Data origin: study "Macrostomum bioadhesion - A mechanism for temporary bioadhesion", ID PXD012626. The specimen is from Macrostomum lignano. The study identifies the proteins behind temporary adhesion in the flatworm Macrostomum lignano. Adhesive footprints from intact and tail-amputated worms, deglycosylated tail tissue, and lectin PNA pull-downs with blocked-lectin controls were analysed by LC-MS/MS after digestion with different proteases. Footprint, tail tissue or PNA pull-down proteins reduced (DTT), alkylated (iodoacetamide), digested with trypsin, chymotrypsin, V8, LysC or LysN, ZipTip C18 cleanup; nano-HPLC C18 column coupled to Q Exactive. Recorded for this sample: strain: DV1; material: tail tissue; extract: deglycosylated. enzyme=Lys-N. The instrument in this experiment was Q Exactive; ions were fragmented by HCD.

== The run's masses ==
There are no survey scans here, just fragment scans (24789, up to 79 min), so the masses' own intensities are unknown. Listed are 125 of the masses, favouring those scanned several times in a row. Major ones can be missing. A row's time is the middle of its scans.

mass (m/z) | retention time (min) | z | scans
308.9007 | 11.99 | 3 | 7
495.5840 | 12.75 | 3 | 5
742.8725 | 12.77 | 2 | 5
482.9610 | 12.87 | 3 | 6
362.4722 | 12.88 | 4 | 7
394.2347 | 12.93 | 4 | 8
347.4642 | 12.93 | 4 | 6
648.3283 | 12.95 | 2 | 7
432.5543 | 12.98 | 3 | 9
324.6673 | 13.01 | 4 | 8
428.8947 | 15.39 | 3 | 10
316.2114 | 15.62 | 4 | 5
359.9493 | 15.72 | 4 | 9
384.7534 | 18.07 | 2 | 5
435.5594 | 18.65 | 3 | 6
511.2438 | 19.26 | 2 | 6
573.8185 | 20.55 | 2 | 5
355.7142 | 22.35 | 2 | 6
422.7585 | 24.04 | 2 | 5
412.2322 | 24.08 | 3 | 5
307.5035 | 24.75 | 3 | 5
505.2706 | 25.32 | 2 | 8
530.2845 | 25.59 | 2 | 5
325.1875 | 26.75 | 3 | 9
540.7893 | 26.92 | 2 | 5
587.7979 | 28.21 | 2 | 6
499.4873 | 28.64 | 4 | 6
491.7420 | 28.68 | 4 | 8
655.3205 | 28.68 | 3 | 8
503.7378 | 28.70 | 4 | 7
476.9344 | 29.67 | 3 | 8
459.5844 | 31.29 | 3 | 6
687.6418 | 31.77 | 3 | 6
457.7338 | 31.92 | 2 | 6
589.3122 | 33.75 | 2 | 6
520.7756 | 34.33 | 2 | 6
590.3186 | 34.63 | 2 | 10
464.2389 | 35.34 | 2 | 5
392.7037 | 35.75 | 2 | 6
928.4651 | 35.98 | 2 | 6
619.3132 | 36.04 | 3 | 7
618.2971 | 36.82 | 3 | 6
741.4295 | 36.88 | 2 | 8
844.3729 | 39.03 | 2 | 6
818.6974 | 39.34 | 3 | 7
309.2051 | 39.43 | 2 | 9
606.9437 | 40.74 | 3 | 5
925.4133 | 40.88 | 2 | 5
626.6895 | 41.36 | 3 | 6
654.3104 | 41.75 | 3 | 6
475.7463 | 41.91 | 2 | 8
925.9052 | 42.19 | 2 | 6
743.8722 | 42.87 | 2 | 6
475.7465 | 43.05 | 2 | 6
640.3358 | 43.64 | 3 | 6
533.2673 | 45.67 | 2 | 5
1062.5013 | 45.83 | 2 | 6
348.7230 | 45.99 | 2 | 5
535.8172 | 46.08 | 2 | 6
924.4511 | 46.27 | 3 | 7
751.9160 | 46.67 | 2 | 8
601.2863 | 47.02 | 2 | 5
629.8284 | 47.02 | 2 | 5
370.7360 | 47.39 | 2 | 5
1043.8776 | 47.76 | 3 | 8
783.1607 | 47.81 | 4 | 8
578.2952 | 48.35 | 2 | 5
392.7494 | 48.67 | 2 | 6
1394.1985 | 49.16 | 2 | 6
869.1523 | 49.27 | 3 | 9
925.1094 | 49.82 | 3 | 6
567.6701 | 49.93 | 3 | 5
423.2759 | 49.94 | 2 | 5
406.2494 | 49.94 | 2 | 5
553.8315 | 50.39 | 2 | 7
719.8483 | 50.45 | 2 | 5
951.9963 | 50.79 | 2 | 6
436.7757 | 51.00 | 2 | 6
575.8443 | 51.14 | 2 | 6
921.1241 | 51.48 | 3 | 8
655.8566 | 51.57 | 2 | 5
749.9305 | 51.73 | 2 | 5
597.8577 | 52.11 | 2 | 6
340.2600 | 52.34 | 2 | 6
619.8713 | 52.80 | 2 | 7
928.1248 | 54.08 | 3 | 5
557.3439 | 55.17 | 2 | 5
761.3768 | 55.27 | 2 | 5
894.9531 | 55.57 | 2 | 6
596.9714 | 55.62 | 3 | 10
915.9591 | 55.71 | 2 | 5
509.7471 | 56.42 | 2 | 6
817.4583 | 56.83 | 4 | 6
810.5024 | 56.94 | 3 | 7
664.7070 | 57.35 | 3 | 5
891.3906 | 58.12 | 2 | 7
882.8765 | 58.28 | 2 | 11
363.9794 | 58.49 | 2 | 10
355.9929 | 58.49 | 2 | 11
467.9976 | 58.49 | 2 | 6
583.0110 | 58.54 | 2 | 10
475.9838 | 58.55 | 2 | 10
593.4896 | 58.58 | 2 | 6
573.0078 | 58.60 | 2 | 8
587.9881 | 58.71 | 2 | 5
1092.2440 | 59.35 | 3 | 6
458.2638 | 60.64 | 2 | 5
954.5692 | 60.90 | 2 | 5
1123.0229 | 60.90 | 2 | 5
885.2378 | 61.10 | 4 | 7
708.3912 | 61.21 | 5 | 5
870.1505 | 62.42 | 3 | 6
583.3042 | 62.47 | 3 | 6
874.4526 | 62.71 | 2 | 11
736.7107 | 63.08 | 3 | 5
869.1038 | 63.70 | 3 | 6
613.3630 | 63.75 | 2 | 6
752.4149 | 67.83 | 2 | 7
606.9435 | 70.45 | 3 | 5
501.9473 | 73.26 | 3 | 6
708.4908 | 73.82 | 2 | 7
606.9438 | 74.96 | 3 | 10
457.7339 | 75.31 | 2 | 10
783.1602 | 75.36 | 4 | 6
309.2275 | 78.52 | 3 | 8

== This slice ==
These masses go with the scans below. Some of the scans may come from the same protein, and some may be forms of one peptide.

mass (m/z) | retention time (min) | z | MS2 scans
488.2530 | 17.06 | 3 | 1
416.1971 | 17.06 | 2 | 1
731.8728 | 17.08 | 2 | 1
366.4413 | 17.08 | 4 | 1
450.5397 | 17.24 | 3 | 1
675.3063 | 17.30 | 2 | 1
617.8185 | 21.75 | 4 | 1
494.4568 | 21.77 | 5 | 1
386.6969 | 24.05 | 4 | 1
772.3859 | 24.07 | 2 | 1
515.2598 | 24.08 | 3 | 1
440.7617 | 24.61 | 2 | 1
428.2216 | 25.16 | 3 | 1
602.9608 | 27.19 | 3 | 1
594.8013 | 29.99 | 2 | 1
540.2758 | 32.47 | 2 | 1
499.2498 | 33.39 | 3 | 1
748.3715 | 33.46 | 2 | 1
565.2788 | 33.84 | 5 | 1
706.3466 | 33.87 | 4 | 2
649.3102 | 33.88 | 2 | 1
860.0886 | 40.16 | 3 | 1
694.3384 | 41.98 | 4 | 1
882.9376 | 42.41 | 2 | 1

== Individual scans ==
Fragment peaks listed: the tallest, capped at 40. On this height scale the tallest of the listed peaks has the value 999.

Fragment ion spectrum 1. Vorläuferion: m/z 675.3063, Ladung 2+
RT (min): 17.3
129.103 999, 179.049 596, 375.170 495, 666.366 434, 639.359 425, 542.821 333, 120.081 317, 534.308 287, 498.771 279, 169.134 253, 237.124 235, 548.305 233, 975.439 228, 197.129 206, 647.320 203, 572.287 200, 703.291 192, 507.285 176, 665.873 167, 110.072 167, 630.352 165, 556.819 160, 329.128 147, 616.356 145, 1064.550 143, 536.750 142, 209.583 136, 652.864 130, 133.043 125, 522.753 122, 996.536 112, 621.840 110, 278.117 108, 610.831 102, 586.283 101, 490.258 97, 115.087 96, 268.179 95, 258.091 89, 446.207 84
Peptide matches:
#1 KTEC[+57.0215]KPC[+57.0215]APVC[+57.0215] (almost certain, 99%)
Peak identities:
ion	m/z
y1	179.05
y2	278.12
y3	375.17
y4	446.21
y6	703.29
b5	647.32
b8	975.44
b9²⁺	536.75
b10²⁺	586.28
int PC[+57.0215]A	329.13
imm(C(cam))	133.04

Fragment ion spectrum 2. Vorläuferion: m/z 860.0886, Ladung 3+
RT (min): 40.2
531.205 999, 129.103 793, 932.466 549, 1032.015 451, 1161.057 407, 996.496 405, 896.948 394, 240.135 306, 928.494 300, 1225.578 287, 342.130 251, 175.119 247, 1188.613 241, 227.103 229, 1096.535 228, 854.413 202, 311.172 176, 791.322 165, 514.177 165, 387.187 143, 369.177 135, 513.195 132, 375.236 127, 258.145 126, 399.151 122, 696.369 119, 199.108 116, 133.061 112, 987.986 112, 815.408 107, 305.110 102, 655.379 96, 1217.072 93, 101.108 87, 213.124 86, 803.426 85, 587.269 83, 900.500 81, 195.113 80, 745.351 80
Peptide matches:
#1 KEEEAQAASNELTSMRGELETVR (almost certain, 99%)
Peak identities:
ion	m/z
y1	175.12
y3	375.24
y7	803.43
y12²⁺	696.37
y16²⁺	896.95
y17²⁺	932.47
y18²⁺	996.50
y19²⁺	1032.02
y20²⁺	1096.54
y21²⁺	1161.06
y22²⁺	1225.58
b2	258.15
b3	387.19
b5	587.27
y18-NH3²⁺	987.99
y22-NH3²⁺	1217.07
b2-H2O	240.14
b3-H2O	369.18
a1	101.11
parent-NH3³⁺	854.41

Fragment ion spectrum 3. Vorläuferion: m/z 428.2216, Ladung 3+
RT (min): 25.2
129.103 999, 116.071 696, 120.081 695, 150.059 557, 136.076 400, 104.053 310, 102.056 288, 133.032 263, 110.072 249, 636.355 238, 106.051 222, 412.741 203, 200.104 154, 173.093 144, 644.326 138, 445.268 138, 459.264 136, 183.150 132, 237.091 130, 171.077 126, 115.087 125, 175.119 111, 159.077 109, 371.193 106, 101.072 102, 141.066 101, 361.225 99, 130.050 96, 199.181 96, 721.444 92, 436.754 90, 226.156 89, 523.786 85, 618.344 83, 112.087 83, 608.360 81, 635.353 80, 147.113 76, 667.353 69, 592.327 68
Peptide matches:
#1 KKRIDEFESM (highly likely, 90%)
Peak identities:
ion	m/z
y1	150.06
y2	237.09
b2²⁺	129.10
b7²⁺	459.26
b8²⁺	523.79
imm(E)	102.06
imm(M)	104.05
imm(R-NH3)	112.09
imm(F)	120.08

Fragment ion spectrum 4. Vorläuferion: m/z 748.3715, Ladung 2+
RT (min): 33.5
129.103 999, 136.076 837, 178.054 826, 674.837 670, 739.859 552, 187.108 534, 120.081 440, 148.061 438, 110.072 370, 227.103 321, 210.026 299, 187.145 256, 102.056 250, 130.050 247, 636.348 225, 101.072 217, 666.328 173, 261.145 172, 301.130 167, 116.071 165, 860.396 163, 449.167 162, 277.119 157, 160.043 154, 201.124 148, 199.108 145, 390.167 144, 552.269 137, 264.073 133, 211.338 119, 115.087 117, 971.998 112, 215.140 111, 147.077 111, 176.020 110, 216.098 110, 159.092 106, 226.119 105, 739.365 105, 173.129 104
Peptide matches:
#1 REMSLNESRVQF (less likely, 30%)
#2 REMSINESRVQF (less likely, 30%)
#3 other (about even, 40%)
Peak identities (top candidate):
ion	m/z
y5	636.35
b7	860.40
b9²⁺	552.27
y2-NH3	277.12
parent-H2O²⁺	739.37
parent-NH3²⁺	739.86
imm(Q)	101.07
imm(E)	102.06
imm(F)	120.08

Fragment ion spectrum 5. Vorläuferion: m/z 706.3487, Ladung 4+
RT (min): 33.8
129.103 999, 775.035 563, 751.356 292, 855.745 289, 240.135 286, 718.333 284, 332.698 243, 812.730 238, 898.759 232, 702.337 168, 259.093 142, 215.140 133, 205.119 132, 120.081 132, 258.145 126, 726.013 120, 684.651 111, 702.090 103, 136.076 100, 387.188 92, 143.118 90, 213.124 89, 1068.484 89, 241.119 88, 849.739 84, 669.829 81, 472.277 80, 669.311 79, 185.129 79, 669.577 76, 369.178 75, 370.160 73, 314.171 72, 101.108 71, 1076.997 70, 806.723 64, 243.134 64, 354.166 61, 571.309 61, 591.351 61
Peptide matches:
#1 KEEIAVTGSGC[+57.0215]FRETSYNESRVRF (highly likely, 90%)
Peak identities:
ion	m/z
y5²⁺	332.70
y17³⁺	684.65
y18²⁺	1077.00
y18³⁺	718.33
y19³⁺	751.36
y20³⁺	775.04
y21³⁺	812.73
y22³⁺	855.75
y23³⁺	898.76
b2	258.15
b3	387.19
b5	571.31
y18-NH3²⁺	1068.48
b2-H2O	240.14
b2-NH3	241.12
b3-H2O	369.18
b3-NH3	370.16
a1	101.11
parent-NH3⁴⁺	702.09
int IA	185.13
int EI-CO	215.14
int EI	243.13
int EE	259.09
int EIA	314.17
imm(F)	120.08
imm(Y)	136.08
parent-NH3⁴⁺ 13C	702.34

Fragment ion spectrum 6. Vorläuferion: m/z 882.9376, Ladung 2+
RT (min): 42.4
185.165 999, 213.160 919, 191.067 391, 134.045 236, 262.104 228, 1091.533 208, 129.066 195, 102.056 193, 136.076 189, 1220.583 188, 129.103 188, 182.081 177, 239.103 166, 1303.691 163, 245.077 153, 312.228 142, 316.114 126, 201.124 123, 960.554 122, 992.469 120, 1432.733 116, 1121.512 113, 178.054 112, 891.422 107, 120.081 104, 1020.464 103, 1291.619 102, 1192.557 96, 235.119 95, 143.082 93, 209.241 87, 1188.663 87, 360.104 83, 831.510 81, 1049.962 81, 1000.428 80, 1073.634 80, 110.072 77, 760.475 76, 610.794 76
Peptide matches:
#1 VIVTPHLAELDDEAAGD (almost certain, 99%)
Peak identities:
ion	m/z
y1	134.05
y2	191.07
y3	262.10
b2	213.16
b3	312.23
b7	760.48
b8	831.51
b9	960.55
b10	1073.63
b11	1188.66
b12	1303.69
b13	1432.73
a2	185.17
int AG	129.07
int AA	143.08
int VT	201.12
int PH	235.12
int DE	245.08
int DEA	316.11
int DDE	360.10
imm(E)	102.06
imm(H)	110.07

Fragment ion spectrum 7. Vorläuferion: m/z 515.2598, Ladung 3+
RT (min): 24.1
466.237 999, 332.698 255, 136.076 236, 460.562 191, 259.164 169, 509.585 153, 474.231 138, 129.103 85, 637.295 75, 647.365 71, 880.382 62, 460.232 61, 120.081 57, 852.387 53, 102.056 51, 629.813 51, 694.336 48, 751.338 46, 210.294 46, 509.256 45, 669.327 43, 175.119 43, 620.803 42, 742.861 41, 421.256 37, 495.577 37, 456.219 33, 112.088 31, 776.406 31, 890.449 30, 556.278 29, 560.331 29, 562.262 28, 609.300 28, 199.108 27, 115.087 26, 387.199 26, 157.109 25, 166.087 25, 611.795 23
Peptide matches:
#1 RETSYNESRVRF (almost certain, 99%)
Peak identities:
ion	m/z
y1	166.09
y3	421.26
y5²⁺	332.70
y10²⁺	629.81
y11²⁺	694.34
b3	387.20
b4	474.23
b5	637.30
b6	751.34
b7	880.38
b9²⁺	562.26
b10²⁺	611.80
y4-NH3	560.33
y5-NH3	647.37
y6-NH3	776.41
y7-NH3	890.45
y10-H2O²⁺	620.80
b4-H2O	456.22
a5	609.30
a7	852.39
parent-H2O³⁺	509.26
parent-NH3³⁺	509.59
imm(E)	102.06
imm(R-NH3)	112.09
imm(F)	120.08
imm(Y)	136.08

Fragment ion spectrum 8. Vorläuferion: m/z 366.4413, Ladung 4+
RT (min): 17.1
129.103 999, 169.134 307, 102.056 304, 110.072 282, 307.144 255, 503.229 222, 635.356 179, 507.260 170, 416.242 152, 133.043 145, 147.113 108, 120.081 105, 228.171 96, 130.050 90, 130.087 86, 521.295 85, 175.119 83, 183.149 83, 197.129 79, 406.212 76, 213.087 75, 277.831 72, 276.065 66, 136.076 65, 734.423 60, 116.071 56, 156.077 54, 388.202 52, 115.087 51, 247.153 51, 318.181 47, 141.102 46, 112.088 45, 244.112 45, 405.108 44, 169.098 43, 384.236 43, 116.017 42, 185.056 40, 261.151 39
Peptide matches:
#1 KVC[+57.0215]DEPVKTVC[+57.0215]K (almost certain, 99%)
Peak identities:
ion	m/z
y1	147.11
y2	307.14
y3	406.21
y4	507.26
y5	635.36
y5²⁺	318.18
y6	734.42
y7²⁺	416.24
y7³⁺	277.83
b2	228.17
b3	388.20
b4	503.23
y1-H2O	129.10
y1-NH3	130.09
int C[+57.0215]DE	405.11
imm(E)	102.06
imm(C(cam))	133.04

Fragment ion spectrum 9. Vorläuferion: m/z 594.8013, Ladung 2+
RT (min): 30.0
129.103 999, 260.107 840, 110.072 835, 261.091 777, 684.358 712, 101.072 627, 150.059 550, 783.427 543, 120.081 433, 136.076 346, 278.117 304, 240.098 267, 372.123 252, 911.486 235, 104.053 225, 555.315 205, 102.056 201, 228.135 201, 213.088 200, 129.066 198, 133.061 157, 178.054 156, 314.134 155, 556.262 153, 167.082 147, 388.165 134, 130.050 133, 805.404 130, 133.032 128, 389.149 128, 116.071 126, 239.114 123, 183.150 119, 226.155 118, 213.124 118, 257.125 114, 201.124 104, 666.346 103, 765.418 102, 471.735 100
Peptide matches:
#1 KPDTIEVQQM (almost certain, 99%)
Peak identities:
ion	m/z
y1	150.06
y2	278.12
b2	226.16
b5	555.32
b6	684.36
b7	783.43
b8	911.49
y2-H2O	260.11
y2-NH3	261.09
y3-H2O	388.17
y3-NH3	389.15
b6-H2O	666.35
b7-H2O	765.42
int PDT	314.13
int PDTIE	556.26
imm(Q)	101.07
imm(E)	102.06
imm(M)	104.05

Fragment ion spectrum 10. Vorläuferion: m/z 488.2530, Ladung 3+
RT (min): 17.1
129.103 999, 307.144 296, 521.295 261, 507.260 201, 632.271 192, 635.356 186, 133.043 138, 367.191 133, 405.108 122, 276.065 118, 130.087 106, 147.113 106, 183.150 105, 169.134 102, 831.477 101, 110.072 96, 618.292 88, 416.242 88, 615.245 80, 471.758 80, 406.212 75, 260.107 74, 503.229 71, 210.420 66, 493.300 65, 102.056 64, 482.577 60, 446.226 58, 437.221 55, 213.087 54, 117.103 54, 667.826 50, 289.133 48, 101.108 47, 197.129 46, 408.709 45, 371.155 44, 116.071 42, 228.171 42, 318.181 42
Same neutral mass as scan 8, at another charge and at about the same time. The peaks in common include scan 8's b4, y1, y2, y3, y4, y5, y5²⁺ and y7²⁺.
Peptide matches:
#1 KVC[+57.0215]DEPVKTVC[+57.0215]K (almost certain, 99%)
Peak identities:
ion	m/z
y1	147.11
y2	307.14
y3	406.21
y4	507.26
y5	635.36
y5²⁺	318.18
y7	831.48
y7²⁺	416.24
y10²⁺	618.29
y11²⁺	667.83
b2	228.17
b4	503.23
b5	632.27
y1-H2O	129.10
y1-NH3	130.09
y2-H2O	289.13
y8-H2O²⁺	471.76
b5-NH3	615.25
a1	101.11
parent-NH3³⁺	482.58
int PV-CO	169.13
int PV	197.13
int VC[+57.0215]	260.11
int C[+57.0215]D	276.07
int C[+57.0215]DE	405.11
imm(E)	102.06
imm(C(cam))	133.04

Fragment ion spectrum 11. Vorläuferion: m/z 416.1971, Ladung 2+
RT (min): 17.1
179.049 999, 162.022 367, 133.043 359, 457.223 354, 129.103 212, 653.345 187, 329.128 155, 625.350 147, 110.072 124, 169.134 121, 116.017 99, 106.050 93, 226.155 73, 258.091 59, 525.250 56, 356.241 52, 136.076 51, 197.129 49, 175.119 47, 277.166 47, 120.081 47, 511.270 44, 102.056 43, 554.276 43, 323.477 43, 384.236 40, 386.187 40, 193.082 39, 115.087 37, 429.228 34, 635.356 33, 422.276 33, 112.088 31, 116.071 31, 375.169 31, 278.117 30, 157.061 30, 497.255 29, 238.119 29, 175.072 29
Relative to scan 1, the neutral mass is about 518.22 Da lighter. Recurring here: scan 1's y1, y2 and y3. Shifted by that mass: scan 1's b8 to 457.22 (b4 here).
Peptide matches:
#1 KPC[+57.0215]APVC[+57.0215] (almost certain, 99%)
Peak identities:
ion	m/z
y1	179.05
y2	278.12
y3	375.17
b2	226.16
b3	386.19
b4	457.22
b5	554.28
b6	653.35
a4	429.23
a6	625.35
int PV-CO	169.13
int PV	197.13
int PC[+57.0215]	258.09
int PC[+57.0215]A	329.13
int PC[+57.0215]APV	525.25
imm(C(cam))	133.04

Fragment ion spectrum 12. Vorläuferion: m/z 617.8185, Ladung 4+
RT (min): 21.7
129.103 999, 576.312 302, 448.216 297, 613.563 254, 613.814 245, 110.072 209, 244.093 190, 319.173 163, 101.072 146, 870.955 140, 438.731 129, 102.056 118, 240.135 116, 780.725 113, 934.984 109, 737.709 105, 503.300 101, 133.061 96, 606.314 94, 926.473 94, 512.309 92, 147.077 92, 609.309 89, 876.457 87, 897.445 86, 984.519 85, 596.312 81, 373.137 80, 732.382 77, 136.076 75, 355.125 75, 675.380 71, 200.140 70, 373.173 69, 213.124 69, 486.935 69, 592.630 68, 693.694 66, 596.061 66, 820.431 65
Peptide matches:
#1 KEDQVQTIDRLHESNVKEGRS (almost certain, 99%)
Peak identities:
ion	m/z
y3	319.17
y4	448.22
y5	576.31
y6	675.38
y8	876.46
y8²⁺	438.73
y14²⁺	820.43
y15²⁺	870.96
y16²⁺	934.98
y17²⁺	984.52
y19³⁺	737.71
y20³⁺	780.73
b3	373.17
b12²⁺	732.38
b15²⁺	897.45
y16-NH3²⁺	926.47
b2-H2O	240.14
parent-NH3⁴⁺	613.56
int DQ	244.09
int EDQ-H2O	355.13
int EDQ	373.14
imm(Q)	101.07
imm(E)	102.06
imm(H)	110.07
parent-NH3⁴⁺ 13C	613.81

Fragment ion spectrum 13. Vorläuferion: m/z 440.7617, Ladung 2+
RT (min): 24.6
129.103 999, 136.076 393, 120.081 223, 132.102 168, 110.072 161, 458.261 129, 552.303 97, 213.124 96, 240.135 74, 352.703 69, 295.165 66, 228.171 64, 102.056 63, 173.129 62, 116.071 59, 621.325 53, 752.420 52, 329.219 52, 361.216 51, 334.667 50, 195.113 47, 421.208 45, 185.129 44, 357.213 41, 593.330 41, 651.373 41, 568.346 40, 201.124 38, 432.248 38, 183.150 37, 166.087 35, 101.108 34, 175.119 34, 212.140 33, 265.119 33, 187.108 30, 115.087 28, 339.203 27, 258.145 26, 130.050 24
Peptide matches:
#1 KTVKEYL (almost certain, 99%)
Peak identities:
ion	m/z
y1	132.10
y2	295.17
y4	552.30
y5	651.37
y6	752.42
b3	329.22
b2-H2O	212.14
b2-NH3	213.12
b5-H2O	568.35
a1	101.11
parent-NH3²⁺	432.25
int VKE-H2O	339.20
int VKE	357.21
int KEY	421.21
int TVKE	458.26
imm(E)	102.06
imm(Y)	136.08

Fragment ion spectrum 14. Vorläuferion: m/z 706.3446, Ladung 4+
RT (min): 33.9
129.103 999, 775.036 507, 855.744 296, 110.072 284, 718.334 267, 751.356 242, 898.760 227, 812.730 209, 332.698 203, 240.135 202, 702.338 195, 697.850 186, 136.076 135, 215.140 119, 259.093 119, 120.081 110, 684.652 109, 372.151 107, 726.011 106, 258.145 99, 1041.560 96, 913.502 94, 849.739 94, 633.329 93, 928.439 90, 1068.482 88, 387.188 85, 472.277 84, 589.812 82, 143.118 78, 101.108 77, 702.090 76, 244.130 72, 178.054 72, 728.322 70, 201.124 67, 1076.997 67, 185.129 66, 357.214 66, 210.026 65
The same precursor as scan 5 and at about the same time. Shared peaks include scan 5's y17³⁺, y18²⁺, y18³⁺, y19³⁺, y20³⁺, y21³⁺, y22³⁺ and y23³⁺.
Peptide matches:
#1 KEEIAVTGSGC[+57.0215]FRETSYNESRVRF (highly likely, 90%)
Peak identities:
ion	m/z
y5²⁺	332.70
y17³⁺	684.65
y18²⁺	1077.00
y18³⁺	718.33
y19³⁺	751.36
y20³⁺	775.04
y21³⁺	812.73
y22³⁺	855.74
y23³⁺	898.76
b2	258.15
b3	387.19
y18-NH3²⁺	1068.48
b2-H2O	240.14
a1	101.11
parent-NH3⁴⁺	702.09
int IA	185.13
int VT	201.12
int EE	259.09
imm(F)	120.08
imm(Y)	136.08
parent-NH3⁴⁺ 13C	702.34

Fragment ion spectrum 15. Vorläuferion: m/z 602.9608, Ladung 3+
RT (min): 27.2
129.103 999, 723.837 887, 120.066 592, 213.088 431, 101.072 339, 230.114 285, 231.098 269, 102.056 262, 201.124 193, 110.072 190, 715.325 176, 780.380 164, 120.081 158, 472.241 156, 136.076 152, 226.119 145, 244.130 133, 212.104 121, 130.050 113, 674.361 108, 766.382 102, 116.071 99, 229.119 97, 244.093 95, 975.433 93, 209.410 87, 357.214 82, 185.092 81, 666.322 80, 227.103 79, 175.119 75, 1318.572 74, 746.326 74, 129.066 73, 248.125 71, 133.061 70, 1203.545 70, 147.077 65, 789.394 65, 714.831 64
Peptide matches:
#1 KDLDQTTNRMQDLQT (almost certain, 99%)
Peak identities:
ion	m/z
y1	120.07
y2	248.13
b2	244.13
b3	357.21
b4	472.24
b11²⁺	666.32
b12²⁺	723.84
b13²⁺	780.38
y1-H2O	102.06
y2-H2O	230.11
y2-NH3	231.10
b2-H2O	226.12
b2-NH3	227.10
b12-H2O²⁺	714.83
b12-NH3²⁺	715.33
int DL-CO	201.12
int DL	229.12
int DQ	244.09
imm(Q)	101.07

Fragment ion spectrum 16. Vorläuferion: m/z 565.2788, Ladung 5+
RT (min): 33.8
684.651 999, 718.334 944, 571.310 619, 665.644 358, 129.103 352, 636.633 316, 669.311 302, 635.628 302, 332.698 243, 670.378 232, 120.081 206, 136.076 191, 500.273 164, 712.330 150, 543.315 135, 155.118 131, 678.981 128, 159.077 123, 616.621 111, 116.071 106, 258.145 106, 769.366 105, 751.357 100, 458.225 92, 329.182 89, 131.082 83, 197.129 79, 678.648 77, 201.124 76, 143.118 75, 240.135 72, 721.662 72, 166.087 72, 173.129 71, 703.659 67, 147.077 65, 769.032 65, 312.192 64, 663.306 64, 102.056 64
Same neutral mass as scan 5, at another charge and at about the same time. The peaks in common include scan 5's b2, b5, y5²⁺, y17³⁺, y18³⁺ and y19³⁺.
Peptide matches:
#1 KEEIAVTGSGC[+57.0215]FRETSYNESRVRF (highly likely, 90%)
Peak identities:
ion	m/z
y1	166.09
y5²⁺	332.70
y15³⁺	636.63
y16³⁺	665.64
y17³⁺	684.65
y18³⁺	718.33
y19³⁺	751.36
b2	258.15
b4	500.27
b5	571.31
b6	670.38
b2-H2O	240.14
a5	543.32
int TG-CO	131.08
int TG	159.08
int VT-CO	173.13
int VT	201.12
int AVTG	329.18
imm(E)	102.06
imm(F)	120.08
imm(Y)	136.08

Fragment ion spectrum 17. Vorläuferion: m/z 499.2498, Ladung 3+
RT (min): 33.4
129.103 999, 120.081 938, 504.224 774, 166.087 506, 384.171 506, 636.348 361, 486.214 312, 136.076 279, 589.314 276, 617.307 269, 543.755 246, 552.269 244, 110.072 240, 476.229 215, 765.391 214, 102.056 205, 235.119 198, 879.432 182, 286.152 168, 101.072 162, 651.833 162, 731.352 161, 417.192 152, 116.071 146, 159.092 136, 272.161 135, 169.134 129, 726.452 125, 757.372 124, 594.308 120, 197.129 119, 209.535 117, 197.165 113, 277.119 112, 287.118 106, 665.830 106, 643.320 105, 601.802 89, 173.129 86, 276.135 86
Peptide matches:
#1 REMSLNESRVQF (about even, 50%)
#2 REMSINESRVQF (about even, 50%)
Peak identities (top candidate):
ion	m/z
y1	166.09
y5	636.35
y6	765.39
y7	879.43
b2	286.15
b3	417.19
b4	504.22
b5	617.31
b6	731.35
b9²⁺	552.27
b10²⁺	601.80
b11²⁺	665.83
y2-H2O	276.14
y2-NH3	277.12
b4-H2O	486.21
b9-NH3²⁺	543.76
a4	476.23
a5	589.31
imm(Q)	101.07
imm(E)	102.06
imm(F)	120.08

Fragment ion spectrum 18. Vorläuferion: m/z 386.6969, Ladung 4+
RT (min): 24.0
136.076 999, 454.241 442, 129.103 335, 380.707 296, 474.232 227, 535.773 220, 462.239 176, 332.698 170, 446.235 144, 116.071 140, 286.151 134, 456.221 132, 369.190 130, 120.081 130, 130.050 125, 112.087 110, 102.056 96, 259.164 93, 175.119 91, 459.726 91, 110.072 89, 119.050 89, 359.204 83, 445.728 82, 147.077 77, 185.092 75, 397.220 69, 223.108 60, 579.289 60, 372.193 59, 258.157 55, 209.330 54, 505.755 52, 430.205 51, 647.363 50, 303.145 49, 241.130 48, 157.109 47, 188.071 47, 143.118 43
Peptide matches:
#1 RETSYNESRVRF (almost certain, 99%)
Peak identities:
ion	m/z
y5²⁺	332.70
y6²⁺	397.22
y7²⁺	454.24
y8²⁺	535.77
y9²⁺	579.29
b2	286.15
b4	474.23
y5-NH3	647.36
y7-NH3²⁺	445.73
b3-H2O	369.19
b4-H2O	456.22
a2	258.16
a3	359.20
a4	446.24
imm(E)	102.06
imm(R-NH3)	112.09
imm(F)	120.08
imm(Y)	136.08

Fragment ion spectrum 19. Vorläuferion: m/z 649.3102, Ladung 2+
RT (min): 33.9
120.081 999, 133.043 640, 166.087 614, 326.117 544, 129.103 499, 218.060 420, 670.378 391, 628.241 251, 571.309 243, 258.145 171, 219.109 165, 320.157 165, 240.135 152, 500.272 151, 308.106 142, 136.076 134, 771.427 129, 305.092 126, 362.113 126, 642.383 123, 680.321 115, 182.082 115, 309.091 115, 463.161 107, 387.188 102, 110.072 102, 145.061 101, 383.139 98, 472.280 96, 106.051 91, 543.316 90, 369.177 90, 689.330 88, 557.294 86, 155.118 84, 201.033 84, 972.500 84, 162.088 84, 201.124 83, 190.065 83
Compared with scan 16, the neutral mass is about 1524.75 Da lighter. Shared peaks include scan 16's b2, b4, b5, b6 and y1.
Peptide matches:
#1 KEEIAVTGSGC[+57.0215]F (almost certain, 99%)
Peak identities:
ion	m/z
y1	166.09
y2	326.12
y3	383.14
y6	628.24
b2	258.15
b3	387.19
b4	500.27
b5	571.31
b6	670.38
b7	771.43
b10	972.50
y2-H2O	308.11
b2-H2O	240.14
b3-H2O	369.18
a4	472.28
a5	543.32
a6	642.38
int GS	145.06
int GC[+57.0215]-CO	190.07
int VT	201.12
int GC[+57.0215]	218.06
int SGC[+57.0215]	305.09
int GSGC[+57.0215]	362.11
imm(F)	120.08
imm(C(cam))	133.04

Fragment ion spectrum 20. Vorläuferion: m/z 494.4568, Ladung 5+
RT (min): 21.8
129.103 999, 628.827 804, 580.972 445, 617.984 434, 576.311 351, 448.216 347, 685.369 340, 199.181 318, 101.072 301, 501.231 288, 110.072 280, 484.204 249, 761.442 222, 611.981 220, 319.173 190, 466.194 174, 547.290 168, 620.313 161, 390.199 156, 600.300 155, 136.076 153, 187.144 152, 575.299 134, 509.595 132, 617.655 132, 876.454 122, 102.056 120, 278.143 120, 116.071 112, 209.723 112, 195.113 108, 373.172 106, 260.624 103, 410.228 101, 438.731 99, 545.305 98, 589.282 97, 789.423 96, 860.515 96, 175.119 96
Same neutral mass as scan 12, at another charge and at about the same time. Shared peaks include that scan's b3, y3, y4, y5, y8 and y8²⁺.
Peptide matches:
#1 KEDQVQTIDRLHESNVKEGRS (almost certain, 99%)
Peak identities:
ion	m/z
y3	319.17
y4	448.22
y5	576.31
y7	789.42
y8	876.45
y8²⁺	438.73
y13³⁺	509.60
y14³⁺	547.29
y15³⁺	580.97
b3	373.17
b4	501.23
b5	600.30
b4-NH3	484.20
imm(Q)	101.07
imm(E)	102.06
imm(H)	110.07

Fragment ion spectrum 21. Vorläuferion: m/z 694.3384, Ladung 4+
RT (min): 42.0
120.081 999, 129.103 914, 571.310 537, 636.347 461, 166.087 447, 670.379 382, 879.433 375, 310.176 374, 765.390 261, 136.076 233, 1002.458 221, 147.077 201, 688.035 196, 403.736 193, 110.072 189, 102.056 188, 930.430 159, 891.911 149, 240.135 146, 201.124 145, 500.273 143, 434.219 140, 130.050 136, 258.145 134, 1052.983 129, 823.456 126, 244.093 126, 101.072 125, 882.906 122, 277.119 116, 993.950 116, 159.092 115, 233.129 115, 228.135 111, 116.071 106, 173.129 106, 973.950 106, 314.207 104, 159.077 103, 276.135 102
Peptide matches:
#1 KEEIAVTGSGC[+57.0215]FREMSLNESRVQF (about even, 50%)
#2 KEEIAVTGSGC[+57.0215]FREMSINESRVQF (about even, 50%)
Peak identities (top candidate):
ion	m/z
y1	166.09
y5	636.35
y6	765.39
y7	879.43
y15²⁺	930.43
y16²⁺	973.95
y17²⁺	1002.46
y18²⁺	1052.98
b2	258.15
b4	500.27
b5	571.31
b6	670.38
b16²⁺	891.91
y2-H2O	276.14
y2-NH3	277.12
y17-NH3²⁺	993.95
b2-H2O	240.14
b16-H2O²⁺	882.91
int TG	159.08
int VT-CO	173.13
int VT	201.12
int LN	228.14
int NE	244.09
imm(Q)	101.07
imm(E)	102.06
imm(F)	120.08

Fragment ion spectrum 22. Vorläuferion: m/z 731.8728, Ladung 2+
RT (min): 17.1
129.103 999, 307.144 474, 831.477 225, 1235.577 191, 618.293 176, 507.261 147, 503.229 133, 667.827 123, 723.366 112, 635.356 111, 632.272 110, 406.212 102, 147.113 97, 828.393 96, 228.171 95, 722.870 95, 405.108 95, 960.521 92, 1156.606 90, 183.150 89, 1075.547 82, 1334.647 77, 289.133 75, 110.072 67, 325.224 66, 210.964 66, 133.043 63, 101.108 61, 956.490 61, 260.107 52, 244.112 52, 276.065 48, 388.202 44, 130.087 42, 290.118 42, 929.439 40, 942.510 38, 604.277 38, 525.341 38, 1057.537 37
The same neutral mass as scan 8, at another charge and at about the same time. Recurring here: that scan's b2, b3, b4, y1, y2, y3, y4 and y5.
Peptide matches:
#1 KVC[+57.0215]DEPVKTVC[+57.0215]K (almost certain, 99%)
Peak identities:
ion	m/z
y1	147.11
y2	307.14
y3	406.21
y4	507.26
y5	635.36
y7	831.48
y8	960.52
y9	1075.55
y10	1235.58
y10²⁺	618.29
y11	1334.65
y11²⁺	667.83
b2	228.17
b3	388.20
b4	503.23
b5	632.27
b7	828.39
b8	956.49
b9	1057.54
b10	1156.61
y1-H2O	129.10
y1-NH3	130.09
y2-H2O	289.13
y2-NH3	290.12
y8-H2O	942.51
a1	101.11
a5	604.28
parent-H2O²⁺	722.87
parent-NH3²⁺	723.37
int VC[+57.0215]	260.11
int C[+57.0215]D	276.07
int PVK	325.22
int C[+57.0215]DE	405.11
int PVKTV	525.34
imm(C(cam))	133.04

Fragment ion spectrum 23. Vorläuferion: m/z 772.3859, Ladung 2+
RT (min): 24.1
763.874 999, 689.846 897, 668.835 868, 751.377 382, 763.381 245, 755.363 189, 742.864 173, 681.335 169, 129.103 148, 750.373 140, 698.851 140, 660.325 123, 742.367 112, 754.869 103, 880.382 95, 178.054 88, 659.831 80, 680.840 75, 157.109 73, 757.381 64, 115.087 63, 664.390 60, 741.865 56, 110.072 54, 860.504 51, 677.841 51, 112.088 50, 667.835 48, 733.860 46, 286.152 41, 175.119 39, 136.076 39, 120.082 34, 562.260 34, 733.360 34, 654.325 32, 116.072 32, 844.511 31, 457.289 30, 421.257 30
Same neutral mass as scan 7, in a different charge state and at about the same time. The peaks in common include scan 7's b7, b9²⁺ and y3.
Peptide matches:
#1 RETSYNESRVRF (more likely than not, 80%)
#2 other (less likely, 20%)
Peak identities:
ion	m/z
y3	421.26
y5	664.39
b2	286.15
b7	880.38
b9²⁺	562.26
b11²⁺	689.85
b11-H2O²⁺	680.84
b11-NH3²⁺	681.34
parent-H2O²⁺	763.38
parent-NH3²⁺	763.87
imm(R-NH3)	112.09
imm(F)	120.08
imm(Y)	136.08

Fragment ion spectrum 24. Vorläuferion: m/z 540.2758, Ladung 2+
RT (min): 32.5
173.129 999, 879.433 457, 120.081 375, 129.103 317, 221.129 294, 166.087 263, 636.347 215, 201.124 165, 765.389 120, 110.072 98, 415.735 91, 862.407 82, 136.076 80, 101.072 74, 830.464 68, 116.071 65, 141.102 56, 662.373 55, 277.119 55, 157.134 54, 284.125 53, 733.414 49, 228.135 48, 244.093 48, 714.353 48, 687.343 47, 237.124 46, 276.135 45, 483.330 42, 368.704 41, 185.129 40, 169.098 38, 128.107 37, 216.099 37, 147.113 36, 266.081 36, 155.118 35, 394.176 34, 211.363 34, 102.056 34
Peptide matches:
#1 SLNESRVQF (about even, 45%)
#2 SINESRVQF (about even, 45%)
Peak identities (top candidate):
ion	m/z
y1	166.09
y5	636.35
y6	765.39
y7	879.43
b2	201.12
b6	687.34
y2-H2O	276.14
y2-NH3	277.12
y7-NH3	862.41
a2	173.13
int NE-CO	216.10
int LN	228.14
int NE	244.09
imm(Q)	101.07
imm(E)	102.06
imm(F)	120.08

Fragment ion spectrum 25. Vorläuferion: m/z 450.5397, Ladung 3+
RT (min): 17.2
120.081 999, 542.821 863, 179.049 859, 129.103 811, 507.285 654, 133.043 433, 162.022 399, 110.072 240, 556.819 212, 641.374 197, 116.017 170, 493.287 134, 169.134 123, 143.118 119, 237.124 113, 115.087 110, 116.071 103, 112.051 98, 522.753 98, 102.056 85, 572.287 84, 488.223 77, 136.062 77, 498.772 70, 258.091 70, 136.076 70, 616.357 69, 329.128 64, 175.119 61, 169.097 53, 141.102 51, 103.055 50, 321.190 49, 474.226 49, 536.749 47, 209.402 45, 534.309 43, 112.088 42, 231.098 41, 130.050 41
Peptide matches:
#1 KTEC[+57.0215]KPC[+57.0215]APVC[+57.0215] (highly likely, 90%)
Peak identities:
ion	m/z
y1	179.05
b8²⁺	488.22
b9²⁺	536.75
imm(E)	102.06
imm(C(cam))	133.04

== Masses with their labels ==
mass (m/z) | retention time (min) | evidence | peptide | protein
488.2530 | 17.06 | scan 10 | KVC[+57.0215]DEPVKTVC[+57.0215]K | IGFBP N-terminal domain-containing protein (A0A1I8HLG2)
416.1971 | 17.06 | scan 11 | KPC[+57.0215]APVC[+57.0215] | IGFBP N-terminal domain-containing protein (A0A1I8HLG2)
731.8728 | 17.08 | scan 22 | KVC[+57.0215]DEPVKTVC[+57.0215]K | IGFBP N-terminal domain-containing protein (A0A1I8HLG2)
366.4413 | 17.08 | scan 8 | KVC[+57.0215]DEPVKTVC[+57.0215]K | IGFBP N-terminal domain-containing protein (A0A1I8HLG2)
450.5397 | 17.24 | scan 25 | KTEC[+57.0215]KPC[+57.0215]APVC[+57.0215] | IGFBP N-terminal domain-containing protein (A0A1I8HLG2)
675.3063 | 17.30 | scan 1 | KTEC[+57.0215]KPC[+57.0215]APVC[+57.0215] | IGFBP N-terminal domain-containing protein (A0A1I8HLG2)
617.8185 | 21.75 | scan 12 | KEDQVQTIDRLHESNVKEGRS | FERM domain-containing protein (A0A267EGW8)
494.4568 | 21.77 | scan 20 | KEDQVQTIDRLHESNVKEGRS | FERM domain-containing protein (A0A267EGW8)
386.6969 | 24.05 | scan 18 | RETSYNESRVRF | RNase H domain-containing protein (A0A1I8I886)
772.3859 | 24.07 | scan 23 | RETSYNESRVRF (uncertain) | RNase H domain-containing protein (A0A1I8I886), if the peptide is right
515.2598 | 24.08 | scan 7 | RETSYNESRVRF | RNase H domain-containing protein (A0A1I8I886)
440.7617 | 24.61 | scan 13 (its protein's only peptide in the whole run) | KTVKEYL | Large ribosomal subunit protein uL10 (A0A1I8JKA8) (rests on one peptide)
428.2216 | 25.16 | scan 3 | KKRIDEFESM | FERM domain-containing protein (A0A267EGW8)
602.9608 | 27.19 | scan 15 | KDLDQTTNRMQDLQT | FERM domain-containing protein (A0A267EGW8)
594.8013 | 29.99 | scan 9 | KPDTIEVQQM | FERM domain-containing protein (A0A267EGW8)
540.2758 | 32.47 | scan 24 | SLNESRVQF (I or L uncertain) | RNase H domain-containing protein (A0A1I8I886)
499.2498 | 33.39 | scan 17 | REMSLNESRVQF (I or L uncertain) | RNase H domain-containing protein (A0A1I8I886)
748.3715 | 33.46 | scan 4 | REMSLNESRVQF (only a guess) | RNase H domain-containing protein (A0A1I8I886), if the peptide is right
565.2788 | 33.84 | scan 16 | KEEIAVTGSGC[+57.0215]FRETSYNESRVRF | RNase H domain-containing protein (A0A1I8I886)
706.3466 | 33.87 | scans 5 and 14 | KEEIAVTGSGC[+57.0215]FRETSYNESRVRF | RNase H domain-containing protein (A0A1I8I886)
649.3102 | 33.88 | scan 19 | KEEIAVTGSGC[+57.0215]F | RNase H domain-containing protein (A0A1I8I886)
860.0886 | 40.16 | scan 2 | KEEEAQAASNELTSMRGELETVR | FERM domain-containing protein (A0A267EGW8)
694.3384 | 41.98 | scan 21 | KEEIAVTGSGC[+57.0215]FREMSLNESRVQF (I or L uncertain) | RNase H domain-containing protein (A0A1I8I886)
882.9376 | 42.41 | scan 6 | VIVTPHLAELDDEAAGD | FERM domain-containing protein (A0A267EGW8)

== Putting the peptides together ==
- Scans 1, 8, 10, 11, 22 and 25: 3 peptides of IGFBP N-terminal domain-containing protein (A0A1I8HLG2). These scans cover residues 6-16 and 96-107 of its 107 residues.
- Scans 2, 3, 6, 9, 12, 15 and 20: 6 peptides of FERM domain-containing protein (BOX15_Mlig023185g1, A0A267EGW8). These scans cover residues 298-307, 426-463, 467-483, 528-548 and 562-571 of its 571 residues.
- Scans 5, 7, 14, 16, 17, 18, 19, 21 and 24: 6 peptides of RNase H domain-containing protein (A0A1I8I886). These scans cover residues 2783-2818 and 2843-2866 of its 4429 residues. Scans 4 and 23 may belong here too.